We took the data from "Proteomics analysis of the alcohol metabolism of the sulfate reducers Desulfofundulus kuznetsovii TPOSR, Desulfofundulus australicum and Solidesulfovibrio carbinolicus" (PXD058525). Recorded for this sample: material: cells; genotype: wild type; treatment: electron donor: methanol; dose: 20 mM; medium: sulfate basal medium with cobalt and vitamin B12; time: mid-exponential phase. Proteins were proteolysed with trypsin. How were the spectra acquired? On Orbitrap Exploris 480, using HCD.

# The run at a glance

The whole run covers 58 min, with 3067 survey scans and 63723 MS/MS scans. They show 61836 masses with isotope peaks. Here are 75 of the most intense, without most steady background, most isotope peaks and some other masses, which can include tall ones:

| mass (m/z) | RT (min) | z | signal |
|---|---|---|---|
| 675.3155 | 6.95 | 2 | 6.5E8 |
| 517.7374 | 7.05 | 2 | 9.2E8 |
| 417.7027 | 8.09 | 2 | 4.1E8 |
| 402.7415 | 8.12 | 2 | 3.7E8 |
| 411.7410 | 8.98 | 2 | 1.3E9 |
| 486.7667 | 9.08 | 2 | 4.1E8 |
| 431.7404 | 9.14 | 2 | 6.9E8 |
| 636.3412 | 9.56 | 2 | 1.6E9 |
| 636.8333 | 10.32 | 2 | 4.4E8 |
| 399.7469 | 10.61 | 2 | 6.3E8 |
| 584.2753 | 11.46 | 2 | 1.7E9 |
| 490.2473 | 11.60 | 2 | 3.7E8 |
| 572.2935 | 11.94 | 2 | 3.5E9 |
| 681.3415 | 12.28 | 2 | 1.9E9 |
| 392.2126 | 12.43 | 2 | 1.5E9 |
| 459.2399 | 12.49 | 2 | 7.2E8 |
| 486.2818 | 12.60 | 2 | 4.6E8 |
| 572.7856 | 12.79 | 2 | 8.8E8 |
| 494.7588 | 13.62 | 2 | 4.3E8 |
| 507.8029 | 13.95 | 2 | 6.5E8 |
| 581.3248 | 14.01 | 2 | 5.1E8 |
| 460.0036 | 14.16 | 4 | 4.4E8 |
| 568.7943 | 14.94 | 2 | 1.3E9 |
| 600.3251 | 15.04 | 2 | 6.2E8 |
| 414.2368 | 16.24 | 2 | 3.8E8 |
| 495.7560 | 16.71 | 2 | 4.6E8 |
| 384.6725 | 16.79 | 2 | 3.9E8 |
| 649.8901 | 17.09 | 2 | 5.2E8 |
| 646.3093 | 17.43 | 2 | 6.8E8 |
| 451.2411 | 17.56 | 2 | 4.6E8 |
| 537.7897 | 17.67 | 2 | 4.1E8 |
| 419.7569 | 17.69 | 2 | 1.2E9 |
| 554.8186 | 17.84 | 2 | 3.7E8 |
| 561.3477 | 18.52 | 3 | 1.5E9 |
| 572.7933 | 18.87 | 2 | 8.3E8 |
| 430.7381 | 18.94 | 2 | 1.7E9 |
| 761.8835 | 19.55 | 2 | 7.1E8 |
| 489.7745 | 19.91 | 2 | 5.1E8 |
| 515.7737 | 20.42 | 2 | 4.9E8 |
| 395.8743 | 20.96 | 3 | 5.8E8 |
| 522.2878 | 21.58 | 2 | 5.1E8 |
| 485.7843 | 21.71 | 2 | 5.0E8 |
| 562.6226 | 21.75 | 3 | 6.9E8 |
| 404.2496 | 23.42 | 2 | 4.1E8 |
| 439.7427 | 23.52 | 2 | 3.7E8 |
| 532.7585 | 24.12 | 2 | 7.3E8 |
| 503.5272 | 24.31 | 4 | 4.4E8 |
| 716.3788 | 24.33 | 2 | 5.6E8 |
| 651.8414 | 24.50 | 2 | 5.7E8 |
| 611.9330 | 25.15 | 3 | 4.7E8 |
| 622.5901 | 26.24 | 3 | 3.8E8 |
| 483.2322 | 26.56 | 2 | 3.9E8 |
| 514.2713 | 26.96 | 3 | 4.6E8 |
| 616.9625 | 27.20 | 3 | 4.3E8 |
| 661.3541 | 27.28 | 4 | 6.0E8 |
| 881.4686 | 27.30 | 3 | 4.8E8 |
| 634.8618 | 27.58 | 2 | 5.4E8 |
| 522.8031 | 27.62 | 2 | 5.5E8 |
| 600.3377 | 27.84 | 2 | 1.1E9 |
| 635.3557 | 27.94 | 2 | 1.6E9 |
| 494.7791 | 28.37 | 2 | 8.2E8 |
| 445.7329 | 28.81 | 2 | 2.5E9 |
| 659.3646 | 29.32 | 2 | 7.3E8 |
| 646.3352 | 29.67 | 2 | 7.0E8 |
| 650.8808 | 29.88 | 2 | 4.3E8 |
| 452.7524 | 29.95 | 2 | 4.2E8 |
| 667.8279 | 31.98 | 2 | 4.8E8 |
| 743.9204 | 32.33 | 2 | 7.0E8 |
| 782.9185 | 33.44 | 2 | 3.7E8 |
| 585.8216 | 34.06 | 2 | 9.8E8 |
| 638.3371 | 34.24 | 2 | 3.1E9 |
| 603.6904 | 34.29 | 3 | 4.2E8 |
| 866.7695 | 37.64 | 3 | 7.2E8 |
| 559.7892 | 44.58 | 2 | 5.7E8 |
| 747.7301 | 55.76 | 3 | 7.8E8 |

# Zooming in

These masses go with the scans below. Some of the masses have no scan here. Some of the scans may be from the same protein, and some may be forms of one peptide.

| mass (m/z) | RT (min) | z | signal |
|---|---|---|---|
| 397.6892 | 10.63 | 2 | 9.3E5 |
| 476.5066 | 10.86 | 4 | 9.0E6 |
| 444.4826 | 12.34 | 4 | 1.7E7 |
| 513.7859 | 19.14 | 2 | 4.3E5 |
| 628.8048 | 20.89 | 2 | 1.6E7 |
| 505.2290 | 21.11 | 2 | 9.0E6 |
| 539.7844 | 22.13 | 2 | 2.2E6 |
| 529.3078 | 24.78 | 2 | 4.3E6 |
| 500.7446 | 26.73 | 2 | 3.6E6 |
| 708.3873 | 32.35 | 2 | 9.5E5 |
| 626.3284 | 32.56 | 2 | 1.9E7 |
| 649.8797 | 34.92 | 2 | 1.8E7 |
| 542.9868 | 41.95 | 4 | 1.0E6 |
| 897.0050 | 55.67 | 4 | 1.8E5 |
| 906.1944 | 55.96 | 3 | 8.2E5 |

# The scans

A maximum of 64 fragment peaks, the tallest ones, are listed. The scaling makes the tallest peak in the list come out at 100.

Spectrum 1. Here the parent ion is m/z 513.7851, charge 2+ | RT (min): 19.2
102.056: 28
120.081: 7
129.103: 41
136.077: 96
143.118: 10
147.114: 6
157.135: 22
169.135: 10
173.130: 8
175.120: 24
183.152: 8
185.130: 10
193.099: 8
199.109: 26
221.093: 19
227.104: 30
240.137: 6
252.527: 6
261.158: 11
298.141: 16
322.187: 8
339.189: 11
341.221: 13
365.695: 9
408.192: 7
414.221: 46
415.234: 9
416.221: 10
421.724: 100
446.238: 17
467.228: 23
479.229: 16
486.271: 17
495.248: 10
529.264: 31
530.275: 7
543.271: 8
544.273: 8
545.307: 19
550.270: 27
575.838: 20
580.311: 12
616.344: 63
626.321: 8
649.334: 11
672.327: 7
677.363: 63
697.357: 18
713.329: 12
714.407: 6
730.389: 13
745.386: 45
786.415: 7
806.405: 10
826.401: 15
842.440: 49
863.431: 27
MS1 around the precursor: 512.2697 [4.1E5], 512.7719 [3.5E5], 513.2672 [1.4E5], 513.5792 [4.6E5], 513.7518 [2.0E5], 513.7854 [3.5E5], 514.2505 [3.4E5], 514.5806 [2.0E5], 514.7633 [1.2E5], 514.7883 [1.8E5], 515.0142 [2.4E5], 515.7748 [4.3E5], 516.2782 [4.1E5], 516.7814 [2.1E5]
Potential peptides:
- ALPEAVEAAR, secure
From: hydroxymethylpyrimidine kinase (thiD, A0A4P6HRC1, Solidesulfovibrio carbinolicus)
What each peak is: 175.120: y1+, 446.238: y4+, 545.307: y5+, 616.344: y6+, 745.386: y7+, 842.440: y8+, 421.724: y8++, 185.130: b2+, 157.135: a2+, 298.141: PEA internal, 102.056: Imm-E
Likely also present: YGEPIYER/2 at m/z 513.75, with 221.093: b2+, 467.228: y3+, 580.311: y4+, 677.363: y5+, 806.405: y6+, 863.431: y7+

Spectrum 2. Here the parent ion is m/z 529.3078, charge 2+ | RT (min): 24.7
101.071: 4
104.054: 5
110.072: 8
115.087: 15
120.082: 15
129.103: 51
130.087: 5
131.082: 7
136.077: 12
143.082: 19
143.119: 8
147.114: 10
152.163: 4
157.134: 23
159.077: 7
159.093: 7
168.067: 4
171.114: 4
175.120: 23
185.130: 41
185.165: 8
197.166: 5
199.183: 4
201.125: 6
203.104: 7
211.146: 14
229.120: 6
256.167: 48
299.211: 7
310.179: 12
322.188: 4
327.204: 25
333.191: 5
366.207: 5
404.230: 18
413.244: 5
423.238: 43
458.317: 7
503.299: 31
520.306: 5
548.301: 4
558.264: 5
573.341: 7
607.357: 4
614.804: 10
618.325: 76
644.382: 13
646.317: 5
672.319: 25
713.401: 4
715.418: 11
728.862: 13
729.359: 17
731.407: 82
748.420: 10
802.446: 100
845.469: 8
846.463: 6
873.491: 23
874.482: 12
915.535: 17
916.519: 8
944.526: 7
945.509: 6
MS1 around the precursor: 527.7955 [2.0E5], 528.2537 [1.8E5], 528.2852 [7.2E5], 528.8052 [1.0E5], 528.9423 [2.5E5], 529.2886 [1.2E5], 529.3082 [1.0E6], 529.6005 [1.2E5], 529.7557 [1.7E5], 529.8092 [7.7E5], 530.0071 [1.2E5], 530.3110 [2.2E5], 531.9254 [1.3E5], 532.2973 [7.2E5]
Potential peptides:
- AALALDVAASR, secure
From: GTPase (C3Y92_02515, A0A4P6HY05, Solidesulfovibrio carbinolicus)
What each peak is: 175.120: y1+, 333.191: y3+, 404.230: y4+, 503.299: y5+, 618.325: y6+, 731.407: y7+, 366.207: y7++, 802.446: y8+, 915.535: y9+, 143.082: b2+, 256.167: b3+, 327.204: b4+, 713.401: y7-H2O+, 115.087: a2+, 299.211: a4+, 520.306: p-H2O++, 131.082: AS-CO internal, 143.119: VA-CO internal, 157.134: AL-CO internal, 159.077: AS internal, 171.114: VA internal, 185.130: AL internal, 201.125: LD-CO internal, 229.120: LD internal, 413.244: LALD internal

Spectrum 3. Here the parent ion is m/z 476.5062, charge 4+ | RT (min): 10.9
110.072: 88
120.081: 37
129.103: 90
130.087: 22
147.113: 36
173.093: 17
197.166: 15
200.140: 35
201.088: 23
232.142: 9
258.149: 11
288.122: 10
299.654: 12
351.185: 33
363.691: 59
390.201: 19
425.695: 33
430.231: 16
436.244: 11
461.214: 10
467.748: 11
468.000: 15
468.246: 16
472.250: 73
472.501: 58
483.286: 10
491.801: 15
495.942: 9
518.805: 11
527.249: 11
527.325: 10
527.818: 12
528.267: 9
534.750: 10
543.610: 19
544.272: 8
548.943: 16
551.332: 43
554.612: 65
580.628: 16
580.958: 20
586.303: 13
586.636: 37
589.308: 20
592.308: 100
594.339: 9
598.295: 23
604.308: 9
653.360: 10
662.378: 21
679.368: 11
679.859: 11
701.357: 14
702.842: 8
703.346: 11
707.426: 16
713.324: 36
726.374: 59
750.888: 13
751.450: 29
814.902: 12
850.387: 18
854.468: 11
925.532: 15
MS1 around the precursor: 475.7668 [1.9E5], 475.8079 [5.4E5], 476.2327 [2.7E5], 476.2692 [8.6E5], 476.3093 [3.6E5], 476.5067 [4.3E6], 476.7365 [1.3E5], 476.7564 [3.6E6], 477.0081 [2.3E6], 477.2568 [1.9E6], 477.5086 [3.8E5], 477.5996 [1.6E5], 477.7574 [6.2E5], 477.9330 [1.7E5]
Potential peptides:
- KLTRPPAAFAHDAHNEK, secure
From: Cytochrome C (C3Y92_01885, A0A4P6HLV9, Solidesulfovibrio carbinolicus)
What each peak is: 147.113: y1+, 390.201: y3+, 598.295: y5+, 299.654: y5++, 713.324: y6+, 850.387: y7+, 425.695: y7++, 461.214: y8++, 534.750: y9++, 702.842: y13++, 554.612: y15+++, 592.308: y16+++, 491.801: b9++, 653.360: b12++, 586.303: b16+++, 129.103: y1-H2O+, 130.087: y1-NH3+, 258.149: y2-H2O+, 483.286: b9-NH3++, 518.805: b10-NH3++, 472.250: p-NH3++++, 110.072: Imm-H, 120.081: Imm-F, 472.501: p-NH3++++ 13C, 703.346: y13++ 13C

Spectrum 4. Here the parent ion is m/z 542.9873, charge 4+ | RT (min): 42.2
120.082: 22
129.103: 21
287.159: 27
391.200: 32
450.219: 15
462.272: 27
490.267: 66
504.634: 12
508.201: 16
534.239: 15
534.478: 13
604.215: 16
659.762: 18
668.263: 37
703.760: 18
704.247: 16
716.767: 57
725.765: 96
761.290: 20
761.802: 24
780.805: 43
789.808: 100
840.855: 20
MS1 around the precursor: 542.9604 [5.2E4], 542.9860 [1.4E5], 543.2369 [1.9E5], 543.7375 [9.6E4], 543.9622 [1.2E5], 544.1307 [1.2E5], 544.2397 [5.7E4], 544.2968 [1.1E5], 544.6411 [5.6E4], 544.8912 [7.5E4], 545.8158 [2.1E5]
Potential peptides: not identified

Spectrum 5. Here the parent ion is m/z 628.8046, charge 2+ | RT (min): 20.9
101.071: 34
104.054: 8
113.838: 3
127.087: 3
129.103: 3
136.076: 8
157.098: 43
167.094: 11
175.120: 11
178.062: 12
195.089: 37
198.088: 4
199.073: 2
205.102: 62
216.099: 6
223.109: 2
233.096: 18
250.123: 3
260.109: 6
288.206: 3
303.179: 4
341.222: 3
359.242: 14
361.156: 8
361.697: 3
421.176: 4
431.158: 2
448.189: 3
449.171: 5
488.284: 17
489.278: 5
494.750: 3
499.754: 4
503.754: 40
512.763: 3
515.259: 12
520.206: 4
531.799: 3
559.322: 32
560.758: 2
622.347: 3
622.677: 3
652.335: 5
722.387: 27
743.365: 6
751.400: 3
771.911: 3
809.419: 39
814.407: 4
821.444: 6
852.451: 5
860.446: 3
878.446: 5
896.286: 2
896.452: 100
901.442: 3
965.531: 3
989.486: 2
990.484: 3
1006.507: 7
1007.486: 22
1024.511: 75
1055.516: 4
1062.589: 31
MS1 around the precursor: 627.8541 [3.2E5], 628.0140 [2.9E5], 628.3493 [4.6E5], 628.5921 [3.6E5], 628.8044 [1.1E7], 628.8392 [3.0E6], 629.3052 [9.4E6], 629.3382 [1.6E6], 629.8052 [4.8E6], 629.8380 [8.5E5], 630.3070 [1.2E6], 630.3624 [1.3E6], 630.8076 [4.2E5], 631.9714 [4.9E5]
Potential peptides:
- TMQSSYAEAIR, secure
From: GTPase (C3Y92_02515, A0A4P6HY05, Solidesulfovibrio carbinolicus)
What each peak is: 175.120: y1+, 288.206: y2+, 359.242: y3+, 488.284: y4+, 559.322: y5+, 722.387: y6+, 361.697: y6++, 809.419: y7+, 896.452: y8+, 1024.511: y9+, 512.763: y9++, 233.096: b2+, 361.156: b3+, 448.189: b4+, 878.446: y8-H2O+, 1006.507: y9-H2O+, 1007.486: y9-NH3+, 503.754: y9-H2O++, 431.158: b4-NH3+, 205.102: a2+, 198.088: QS-H2O internal, 216.099: QS internal, 260.109: MQ internal, 101.071: Imm-Q, 104.054: Imm-M, 136.076: Imm-Y
Likely also present: GHPLTVYLNDK/2 at m/z 628.84, with 195.089: b2+, 652.335: y5+, 751.400: y6+, 852.451: y7+, 965.531: y8+, 1062.589: y9+

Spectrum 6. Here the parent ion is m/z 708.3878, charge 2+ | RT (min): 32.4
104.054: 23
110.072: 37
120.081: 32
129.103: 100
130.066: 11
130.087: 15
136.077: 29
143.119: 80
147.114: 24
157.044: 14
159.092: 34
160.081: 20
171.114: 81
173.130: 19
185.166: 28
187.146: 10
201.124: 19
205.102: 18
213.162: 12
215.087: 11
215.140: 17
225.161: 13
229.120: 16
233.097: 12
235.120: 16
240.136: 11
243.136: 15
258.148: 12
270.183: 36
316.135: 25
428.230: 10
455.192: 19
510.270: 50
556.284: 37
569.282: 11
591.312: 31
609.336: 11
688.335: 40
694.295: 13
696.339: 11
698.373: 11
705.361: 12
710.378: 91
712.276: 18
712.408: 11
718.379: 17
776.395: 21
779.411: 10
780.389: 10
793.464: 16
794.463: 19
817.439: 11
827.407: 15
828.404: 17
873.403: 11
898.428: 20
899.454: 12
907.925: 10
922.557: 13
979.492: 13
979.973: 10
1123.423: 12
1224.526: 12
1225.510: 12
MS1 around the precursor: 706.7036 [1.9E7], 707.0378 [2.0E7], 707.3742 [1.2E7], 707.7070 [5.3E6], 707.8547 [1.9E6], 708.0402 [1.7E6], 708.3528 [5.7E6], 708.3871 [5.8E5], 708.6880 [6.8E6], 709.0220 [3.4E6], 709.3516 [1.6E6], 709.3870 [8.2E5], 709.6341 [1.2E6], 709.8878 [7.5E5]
Potential peptides: no confident match

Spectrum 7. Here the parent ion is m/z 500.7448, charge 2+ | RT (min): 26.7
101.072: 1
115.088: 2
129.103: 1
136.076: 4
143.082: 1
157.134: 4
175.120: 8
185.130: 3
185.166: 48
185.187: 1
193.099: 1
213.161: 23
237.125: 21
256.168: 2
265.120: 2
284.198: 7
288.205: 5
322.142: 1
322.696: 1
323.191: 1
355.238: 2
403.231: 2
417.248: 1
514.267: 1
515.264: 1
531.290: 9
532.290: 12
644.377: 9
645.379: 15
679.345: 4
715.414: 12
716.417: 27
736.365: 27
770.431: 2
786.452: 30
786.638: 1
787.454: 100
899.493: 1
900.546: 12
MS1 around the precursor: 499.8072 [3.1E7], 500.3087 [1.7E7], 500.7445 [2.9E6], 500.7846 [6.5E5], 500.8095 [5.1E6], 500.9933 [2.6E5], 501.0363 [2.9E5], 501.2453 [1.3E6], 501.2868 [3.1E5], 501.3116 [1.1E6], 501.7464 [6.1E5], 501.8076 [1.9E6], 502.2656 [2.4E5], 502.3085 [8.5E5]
Potential peptides:
- TYGFELDR, secure
From: GTPase (C3Y92_02515, A0A4P6HY05, Solidesulfovibrio carbinolicus)
What each peak is: 175.120: y1+, 403.231: y3+, 679.345: y5+, 736.365: y6+, 265.120: b2+, 322.142: b3+, 514.267: y4-H2O+, 237.125: a2+, 136.076: Imm-Y
Likely also present: VLAALNEIR/2 at m/z 499.81, with 213.161: b2+, 284.198: b3+, 288.205: y2+, 355.238: b4+, 417.248: y3+, 531.290: y4+, 644.377: y5+, 715.414: y6+, 786.452: y7+

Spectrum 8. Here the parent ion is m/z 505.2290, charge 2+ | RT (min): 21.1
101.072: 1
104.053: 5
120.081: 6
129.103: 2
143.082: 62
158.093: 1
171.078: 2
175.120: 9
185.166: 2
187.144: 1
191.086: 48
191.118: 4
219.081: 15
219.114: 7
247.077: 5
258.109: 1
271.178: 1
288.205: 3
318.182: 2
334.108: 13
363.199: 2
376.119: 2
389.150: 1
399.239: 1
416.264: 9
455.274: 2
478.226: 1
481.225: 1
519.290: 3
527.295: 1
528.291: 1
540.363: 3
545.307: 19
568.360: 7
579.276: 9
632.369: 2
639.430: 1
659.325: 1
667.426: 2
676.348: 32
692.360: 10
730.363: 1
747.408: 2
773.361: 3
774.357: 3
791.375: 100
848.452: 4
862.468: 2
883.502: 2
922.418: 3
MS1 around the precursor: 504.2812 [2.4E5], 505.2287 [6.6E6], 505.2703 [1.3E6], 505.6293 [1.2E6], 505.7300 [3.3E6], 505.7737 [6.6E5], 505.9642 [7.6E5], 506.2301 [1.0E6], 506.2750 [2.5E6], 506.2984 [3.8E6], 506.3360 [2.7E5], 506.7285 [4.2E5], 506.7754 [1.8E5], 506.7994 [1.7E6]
Potential peptides:
- SMDMEQLR, secure
From: GTPase (C3Y92_02515, A0A4P6HY05, Solidesulfovibrio carbinolicus)
What each peak is: 175.120: y1+, 288.205: y2+, 416.264: y3+, 545.307: y4+, 676.348: y5+, 791.375: y6+, 922.418: y7+, 219.081: b2+, 334.108: b3+, 158.093: y1-NH3+, 271.178: y2-NH3+, 399.239: y3-NH3+, 527.295: y4-H2O+, 659.325: y5-NH3+, 773.361: y6-H2O+, 191.086: a2+, 247.077: MD internal, 258.109: EQ internal, 376.119: DME internal, 389.150: MEQ internal, 101.072: Imm-Q, 104.053: Imm-M
Likely also present: FAVITDTSR/2 at m/z 505.27, with 219.114: b2+, 318.182: b3+, 363.199: y3+, 478.226: y4+, 579.276: y5+, 692.360: y6+, 862.468: y8+

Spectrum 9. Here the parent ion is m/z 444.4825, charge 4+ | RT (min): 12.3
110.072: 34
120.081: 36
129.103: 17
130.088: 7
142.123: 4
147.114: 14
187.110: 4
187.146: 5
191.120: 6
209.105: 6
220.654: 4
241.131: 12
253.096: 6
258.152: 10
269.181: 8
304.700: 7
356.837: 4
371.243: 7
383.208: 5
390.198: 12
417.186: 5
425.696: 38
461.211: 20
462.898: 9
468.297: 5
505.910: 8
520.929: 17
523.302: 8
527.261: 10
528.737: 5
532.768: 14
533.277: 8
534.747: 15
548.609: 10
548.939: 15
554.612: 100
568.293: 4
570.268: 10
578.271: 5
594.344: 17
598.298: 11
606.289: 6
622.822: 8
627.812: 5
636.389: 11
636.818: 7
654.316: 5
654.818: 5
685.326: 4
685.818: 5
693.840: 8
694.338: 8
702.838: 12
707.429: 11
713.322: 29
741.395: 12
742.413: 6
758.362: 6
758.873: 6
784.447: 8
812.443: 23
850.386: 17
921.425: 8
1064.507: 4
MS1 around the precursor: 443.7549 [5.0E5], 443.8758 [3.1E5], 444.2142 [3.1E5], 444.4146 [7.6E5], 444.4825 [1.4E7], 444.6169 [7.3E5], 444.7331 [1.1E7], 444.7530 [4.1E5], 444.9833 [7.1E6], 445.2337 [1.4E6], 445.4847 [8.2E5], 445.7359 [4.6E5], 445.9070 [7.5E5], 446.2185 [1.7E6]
Relative to scan 3, this peptide measures about 128.09 Da lighter. Shared peaks include that scan's y5+, y6+, y7+, y7++, y8++, y9++, y13++ and y15+++.
Potential peptides:
- LTRPPAAFAHDAHNEK, secure
From: Cytochrome C (C3Y92_01885, A0A4P6HLV9, Solidesulfovibrio carbinolicus)
What each peak is: 147.114: y1+, 390.198: y3+, 527.261: y4+, 598.298: y5+, 713.322: y6+, 850.386: y7+, 425.696: y7++, 921.425: y8+, 461.211: y8++, 534.747: y9++, 356.837: y9+++, 570.268: y10++, 654.316: y12++, 702.838: y13++, 520.929: y14+++, 554.612: y15+++, 371.243: b3+, 468.297: b4+, 636.389: b6+, 707.429: b7+, 129.103: y1-H2O+, 130.088: y1-NH3+, 417.186: y7-NH3++, 693.840: y13-H2O++, 694.338: y13-NH3++, 187.146: a2+, 209.105: AH internal, 253.096: HD internal, 110.072: Imm-H, 120.081: Imm-F, 654.818: y12++ 13C

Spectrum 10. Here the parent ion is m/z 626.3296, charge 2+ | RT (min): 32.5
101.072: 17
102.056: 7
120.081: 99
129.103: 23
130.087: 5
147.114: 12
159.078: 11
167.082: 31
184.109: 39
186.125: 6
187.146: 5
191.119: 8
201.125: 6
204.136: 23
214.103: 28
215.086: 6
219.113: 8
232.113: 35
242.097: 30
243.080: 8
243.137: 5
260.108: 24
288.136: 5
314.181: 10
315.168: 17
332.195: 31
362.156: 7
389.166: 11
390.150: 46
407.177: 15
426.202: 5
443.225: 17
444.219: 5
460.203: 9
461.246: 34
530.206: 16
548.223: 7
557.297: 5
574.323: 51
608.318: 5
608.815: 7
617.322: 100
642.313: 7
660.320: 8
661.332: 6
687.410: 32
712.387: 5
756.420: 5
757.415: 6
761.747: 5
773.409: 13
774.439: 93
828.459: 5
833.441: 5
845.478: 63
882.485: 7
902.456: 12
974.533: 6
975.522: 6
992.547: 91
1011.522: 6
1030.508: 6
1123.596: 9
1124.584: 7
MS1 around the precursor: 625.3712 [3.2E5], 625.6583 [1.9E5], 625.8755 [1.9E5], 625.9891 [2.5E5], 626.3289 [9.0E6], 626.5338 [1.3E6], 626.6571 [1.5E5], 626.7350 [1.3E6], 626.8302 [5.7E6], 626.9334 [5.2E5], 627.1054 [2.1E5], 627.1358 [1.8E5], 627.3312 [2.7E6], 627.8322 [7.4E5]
Potential peptides:
- QMFASLLEQGK, secure
From: GTPase (C3Y92_02515, A0A4P6HY05, Solidesulfovibrio carbinolicus)
What each peak is: 147.114: y1+, 204.136: y2+, 332.195: y3+, 574.323: y5+, 687.410: y6+, 774.439: y7+, 845.478: y8+, 992.547: y9+, 1123.596: y10+, 260.108: b2+, 407.177: b3+, 129.103: y1-H2O+, 130.087: y1-NH3+, 186.125: y2-H2O+, 314.181: y3-H2O+, 315.168: y3-NH3+, 443.225: y4-H2O+, 557.297: y5-NH3+, 757.415: y7-NH3+, 828.459: y8-NH3+, 974.533: y9-H2O+, 975.522: y9-NH3+, 242.097: b2-H2O+, 243.080: b2-NH3+, 389.166: b3-H2O+, 390.150: b3-NH3+, 460.203: b4-H2O+, 548.223: b5-NH3+, 660.320: b6-H2O+, 773.409: b7-H2O+, 902.456: b8-H2O+, 1030.508: b9-H2O+, 101.072: a1+, 232.113: a2+, 617.322: p-H2O++, 159.078: AS internal, 191.119: FA-CO internal, 201.125: SL internal, 219.113: FA internal, 243.137: LE internal, 102.056: Imm-E, 120.081: Imm-F

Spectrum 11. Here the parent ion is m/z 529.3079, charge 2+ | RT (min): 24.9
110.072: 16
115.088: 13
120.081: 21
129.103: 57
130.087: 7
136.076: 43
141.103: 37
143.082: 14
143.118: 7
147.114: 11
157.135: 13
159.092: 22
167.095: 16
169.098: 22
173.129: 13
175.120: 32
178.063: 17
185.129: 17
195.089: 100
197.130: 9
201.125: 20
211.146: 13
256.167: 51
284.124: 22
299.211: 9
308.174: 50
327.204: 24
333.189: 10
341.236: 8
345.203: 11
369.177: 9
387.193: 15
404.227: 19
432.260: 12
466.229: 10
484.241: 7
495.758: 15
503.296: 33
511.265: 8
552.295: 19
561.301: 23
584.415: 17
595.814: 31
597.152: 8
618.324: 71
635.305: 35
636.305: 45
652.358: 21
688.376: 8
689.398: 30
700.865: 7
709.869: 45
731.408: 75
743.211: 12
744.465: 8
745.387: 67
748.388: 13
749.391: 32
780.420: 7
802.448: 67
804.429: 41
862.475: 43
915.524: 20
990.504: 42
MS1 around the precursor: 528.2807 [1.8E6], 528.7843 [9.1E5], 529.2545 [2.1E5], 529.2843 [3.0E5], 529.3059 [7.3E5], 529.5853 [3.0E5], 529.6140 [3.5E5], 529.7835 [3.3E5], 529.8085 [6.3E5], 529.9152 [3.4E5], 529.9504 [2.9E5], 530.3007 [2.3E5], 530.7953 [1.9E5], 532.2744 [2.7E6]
Same precursor as scan 2 and at about the same time. Shared peaks include scan 2's y1+, y3+, y4+, y5+, y6+, y7+, y8+ and y9+.
Potential peptides:
- AALALDVAASR, secure
From: GTPase (C3Y92_02515, A0A4P6HY05, Solidesulfovibrio carbinolicus)
What each peak is: 175.120: y1+, 333.189: y3+, 404.227: y4+, 503.296: y5+, 618.324: y6+, 731.408: y7+, 802.448: y8+, 915.524: y9+, 143.082: b2+, 256.167: b3+, 327.204: b4+, 115.088: a2+, 299.211: a4+

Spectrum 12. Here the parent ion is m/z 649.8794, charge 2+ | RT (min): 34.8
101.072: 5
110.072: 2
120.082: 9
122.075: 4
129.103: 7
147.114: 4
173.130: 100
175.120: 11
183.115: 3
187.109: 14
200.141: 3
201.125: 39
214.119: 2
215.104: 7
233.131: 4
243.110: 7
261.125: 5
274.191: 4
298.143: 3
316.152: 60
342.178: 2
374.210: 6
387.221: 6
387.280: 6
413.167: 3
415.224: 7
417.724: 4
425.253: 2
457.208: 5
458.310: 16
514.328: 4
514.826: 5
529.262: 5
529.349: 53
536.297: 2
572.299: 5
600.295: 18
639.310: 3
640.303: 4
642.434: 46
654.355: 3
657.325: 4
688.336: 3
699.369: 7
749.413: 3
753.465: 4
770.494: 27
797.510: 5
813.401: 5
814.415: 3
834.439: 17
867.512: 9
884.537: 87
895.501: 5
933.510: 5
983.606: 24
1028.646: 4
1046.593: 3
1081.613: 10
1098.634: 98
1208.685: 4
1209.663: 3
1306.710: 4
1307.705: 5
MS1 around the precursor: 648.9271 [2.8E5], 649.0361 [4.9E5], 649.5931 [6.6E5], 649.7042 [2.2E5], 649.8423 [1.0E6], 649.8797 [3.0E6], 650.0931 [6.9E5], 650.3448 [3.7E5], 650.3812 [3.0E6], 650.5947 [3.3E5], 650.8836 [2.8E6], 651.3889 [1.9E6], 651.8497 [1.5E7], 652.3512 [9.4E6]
Potential peptides:
- TVDVNQIAALVR, secure
From: GTPase (C3Y92_02515, A0A4P6HY05, Solidesulfovibrio carbinolicus)
What each peak is: 175.120: y1+, 274.191: y2+, 458.310: y4+, 529.349: y5+, 642.434: y6+, 770.494: y7+, 884.537: y8+, 983.606: y9+, 1098.634: y10+, 201.125: b2+, 316.152: b3+, 415.224: b4+, 529.262: b5+, 657.325: b6+, 753.465: y7-NH3+, 867.512: y8-NH3+, 1081.613: y10-NH3+, 183.115: b2-H2O+, 298.143: b3-H2O+, 639.310: b6-H2O+, 640.303: b6-NH3+, 173.130: a2+, 187.109: VD-CO internal, 214.119: VN internal, 215.104: VD internal, 243.110: NQ internal, 342.178: VNQ internal, 457.208: DVNQ internal, 101.072: Imm-Q
Likely also present: M(+15.99)RPAGAVNLDTFPYLVPDEAFKK/4 at m/z 649.59, with 147.114: y1+, 600.295: b6+, 699.369: b7+, 834.439: y7+, 933.510: y8+, 1046.593: y9+, 1209.663: y10+, 1306.710: y11+

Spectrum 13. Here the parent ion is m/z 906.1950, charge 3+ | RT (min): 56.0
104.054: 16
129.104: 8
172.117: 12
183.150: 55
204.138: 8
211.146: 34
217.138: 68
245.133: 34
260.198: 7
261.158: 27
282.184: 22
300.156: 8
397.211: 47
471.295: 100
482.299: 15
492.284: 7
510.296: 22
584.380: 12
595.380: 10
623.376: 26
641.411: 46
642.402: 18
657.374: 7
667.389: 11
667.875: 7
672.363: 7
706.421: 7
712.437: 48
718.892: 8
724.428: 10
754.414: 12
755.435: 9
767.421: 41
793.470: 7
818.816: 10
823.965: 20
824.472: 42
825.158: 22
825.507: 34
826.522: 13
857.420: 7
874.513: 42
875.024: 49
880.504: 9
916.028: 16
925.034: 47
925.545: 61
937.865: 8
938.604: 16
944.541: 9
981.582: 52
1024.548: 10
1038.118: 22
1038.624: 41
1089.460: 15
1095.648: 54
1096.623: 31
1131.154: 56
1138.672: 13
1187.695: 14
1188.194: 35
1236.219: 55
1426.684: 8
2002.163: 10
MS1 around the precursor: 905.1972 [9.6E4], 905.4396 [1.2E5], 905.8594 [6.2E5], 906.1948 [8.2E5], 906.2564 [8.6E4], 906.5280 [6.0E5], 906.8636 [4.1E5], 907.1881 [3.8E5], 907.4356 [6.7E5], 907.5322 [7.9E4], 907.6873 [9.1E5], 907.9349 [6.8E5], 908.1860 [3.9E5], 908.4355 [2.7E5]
Potential peptides:
- MLPLADLLTPNRLEAELLAGLPIGGK with an M+1 precursor, secure
From: hydroxymethylpyrimidine kinase (thiD, A0A4P6HRC1, Solidesulfovibrio carbinolicus)
What each peak is: 204.138: y2+, 261.158: y3+, 471.295: y5+, 584.380: y6+, 712.437: y8+, 938.604: y10+, 874.513: y17++, 925.034: y18++, 981.582: y19++, 1038.118: y20++, 1095.648: y21++, 1131.154: y22++, 1187.695: y23++, 1236.219: y24++, 245.133: b2+, 754.414: b7+, 129.104: y1-H2O+, 916.028: y18-H2O++, 217.138: a2+, 183.150: LP-CO internal, 211.146: LP internal, 282.184: PLA internal, 300.156: LAD internal, 397.211: PLAD internal, 510.296: PLADL internal, 623.376: PLADLL internal, 104.054: Imm-M, 1038.624: y20++ 13C, 1188.194: y23++ 13C

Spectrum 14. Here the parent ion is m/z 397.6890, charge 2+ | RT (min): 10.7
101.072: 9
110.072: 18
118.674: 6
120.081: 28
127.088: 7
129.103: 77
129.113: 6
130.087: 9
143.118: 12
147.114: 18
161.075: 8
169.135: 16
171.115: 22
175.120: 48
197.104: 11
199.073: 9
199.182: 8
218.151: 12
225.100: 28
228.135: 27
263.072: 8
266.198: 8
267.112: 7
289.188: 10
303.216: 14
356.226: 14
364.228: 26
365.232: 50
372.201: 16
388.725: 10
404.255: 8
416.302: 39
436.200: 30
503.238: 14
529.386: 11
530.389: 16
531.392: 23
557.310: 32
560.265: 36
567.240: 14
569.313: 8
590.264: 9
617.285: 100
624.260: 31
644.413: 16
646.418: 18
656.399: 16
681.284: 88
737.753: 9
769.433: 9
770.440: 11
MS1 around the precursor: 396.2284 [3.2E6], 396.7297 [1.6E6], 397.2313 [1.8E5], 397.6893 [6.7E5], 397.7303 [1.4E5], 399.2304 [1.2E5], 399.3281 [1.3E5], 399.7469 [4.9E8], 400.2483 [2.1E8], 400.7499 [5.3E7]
Potential peptides:
- LGGMGM(+15.99)GR, secure
From: YggT family protein (C3Y92_10450, A0A4P6HK83, Solidesulfovibrio carbinolicus)
What each peak is: 175.120: y1+, 436.200: y4+, 567.240: y5+, 624.260: y6+, 681.284: y7+, 171.115: b2+, 228.135: b3+, 372.201: y4-CH4SO+, 503.238: y5-CH4SO+, 560.265: y6-CH4SO+, 617.285: y7-CH4SO+, 143.118: a2+, 129.113: Imm-R

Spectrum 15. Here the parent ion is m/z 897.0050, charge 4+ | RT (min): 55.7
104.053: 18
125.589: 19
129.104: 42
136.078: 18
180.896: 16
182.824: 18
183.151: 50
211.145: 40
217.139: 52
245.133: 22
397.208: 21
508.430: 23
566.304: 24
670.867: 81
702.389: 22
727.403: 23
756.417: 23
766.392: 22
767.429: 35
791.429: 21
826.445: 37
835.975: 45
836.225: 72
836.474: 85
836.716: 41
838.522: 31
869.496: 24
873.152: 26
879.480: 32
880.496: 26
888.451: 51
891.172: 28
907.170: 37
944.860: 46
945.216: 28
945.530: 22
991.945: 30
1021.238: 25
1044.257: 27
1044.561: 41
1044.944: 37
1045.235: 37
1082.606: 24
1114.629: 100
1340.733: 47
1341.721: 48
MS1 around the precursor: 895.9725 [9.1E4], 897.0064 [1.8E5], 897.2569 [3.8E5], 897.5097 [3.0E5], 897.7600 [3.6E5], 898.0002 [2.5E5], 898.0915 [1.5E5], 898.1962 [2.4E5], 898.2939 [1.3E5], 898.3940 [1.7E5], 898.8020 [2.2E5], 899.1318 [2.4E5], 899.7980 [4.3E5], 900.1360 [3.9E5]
Potential peptides:
- MLPLADLLTPNRLEAELLAGLPIGGKADADEVIR, uncertain
From: hydroxymethylpyrimidine kinase (thiD, A0A4P6HRC1, Solidesulfovibrio carbinolicus), if the peptide is right
What each peak is: 702.389: y6+, 888.451: y8+, 1340.733: y13+, 670.867: y13++, 727.403: y14++, 791.429: y16++, 873.152: y25+++, 1044.257: y30+++, 835.975: y32++++, 245.133: b2+, 880.496: b16-H2O++, 1114.629: b21-NH3++, 217.139: a2+, 397.208: PLAD internal, 104.053: Imm-M, 836.225: y32++++ 13C, 836.474: y32++++ 13C2

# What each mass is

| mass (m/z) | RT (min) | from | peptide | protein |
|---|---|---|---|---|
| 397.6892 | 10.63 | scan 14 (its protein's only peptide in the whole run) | LGGMGM(+15.99)GR | YggT family protein (A0A4P6HK83) (rests on one peptide) |
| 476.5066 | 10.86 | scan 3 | KLTRPPAAFAHDAHNEK | Cytochrome C (A0A4P6HLV9) |
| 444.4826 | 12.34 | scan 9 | LTRPPAAFAHDAHNEK | Cytochrome C (A0A4P6HLV9) |
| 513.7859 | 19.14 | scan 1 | ALPEAVEAAR | thiD |
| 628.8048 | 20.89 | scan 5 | TMQSSYAEAIR | GTPase (A0A4P6HY05) |
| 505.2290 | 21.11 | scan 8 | SMDMEQLR | GTPase (A0A4P6HY05) |
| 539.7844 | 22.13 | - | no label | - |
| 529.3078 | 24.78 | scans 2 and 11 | AALALDVAASR | GTPase (A0A4P6HY05) |
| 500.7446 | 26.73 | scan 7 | TYGFELDR | GTPase (A0A4P6HY05) |
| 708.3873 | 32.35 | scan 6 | no label | - |
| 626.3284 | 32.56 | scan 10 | QMFASLLEQGK | GTPase (A0A4P6HY05) |
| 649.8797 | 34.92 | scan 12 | TVDVNQIAALVR | GTPase (A0A4P6HY05) |
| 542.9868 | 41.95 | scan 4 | no label | - |
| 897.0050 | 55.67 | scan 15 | MLPLADLLTPNRLEAELLAGLPIGGKADADEVIR (uncertain) | thiD, if the peptide is right |
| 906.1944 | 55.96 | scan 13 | MLPLADLLTPNRLEAELLAGLPIGGK with an M+1 precursor | thiD |

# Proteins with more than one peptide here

- Scans 1 and 13: 2 peptides of hydroxymethylpyrimidine kinase (thiD, A0A4P6HRC1, Solidesulfovibrio carbinolicus). These scans cover residues 128-153 and 232-241 of its 279 residues. Scan 15 may belong here too.
- Scans 2, 5, 7, 8, 10, 11 and 12: 6 peptides of GTPase (C3Y92_02515, A0A4P6HY05, Solidesulfovibrio carbinolicus). These scans cover residues 103-113, 193-200, 272-301 and 306-317 of its 319 residues.
- Scans 3 and 9: 2 peptides of Cytochrome C (C3Y92_01885, A0A4P6HLV9, Solidesulfovibrio carbinolicus). These scans cover residues 40-56 of its 131 residues.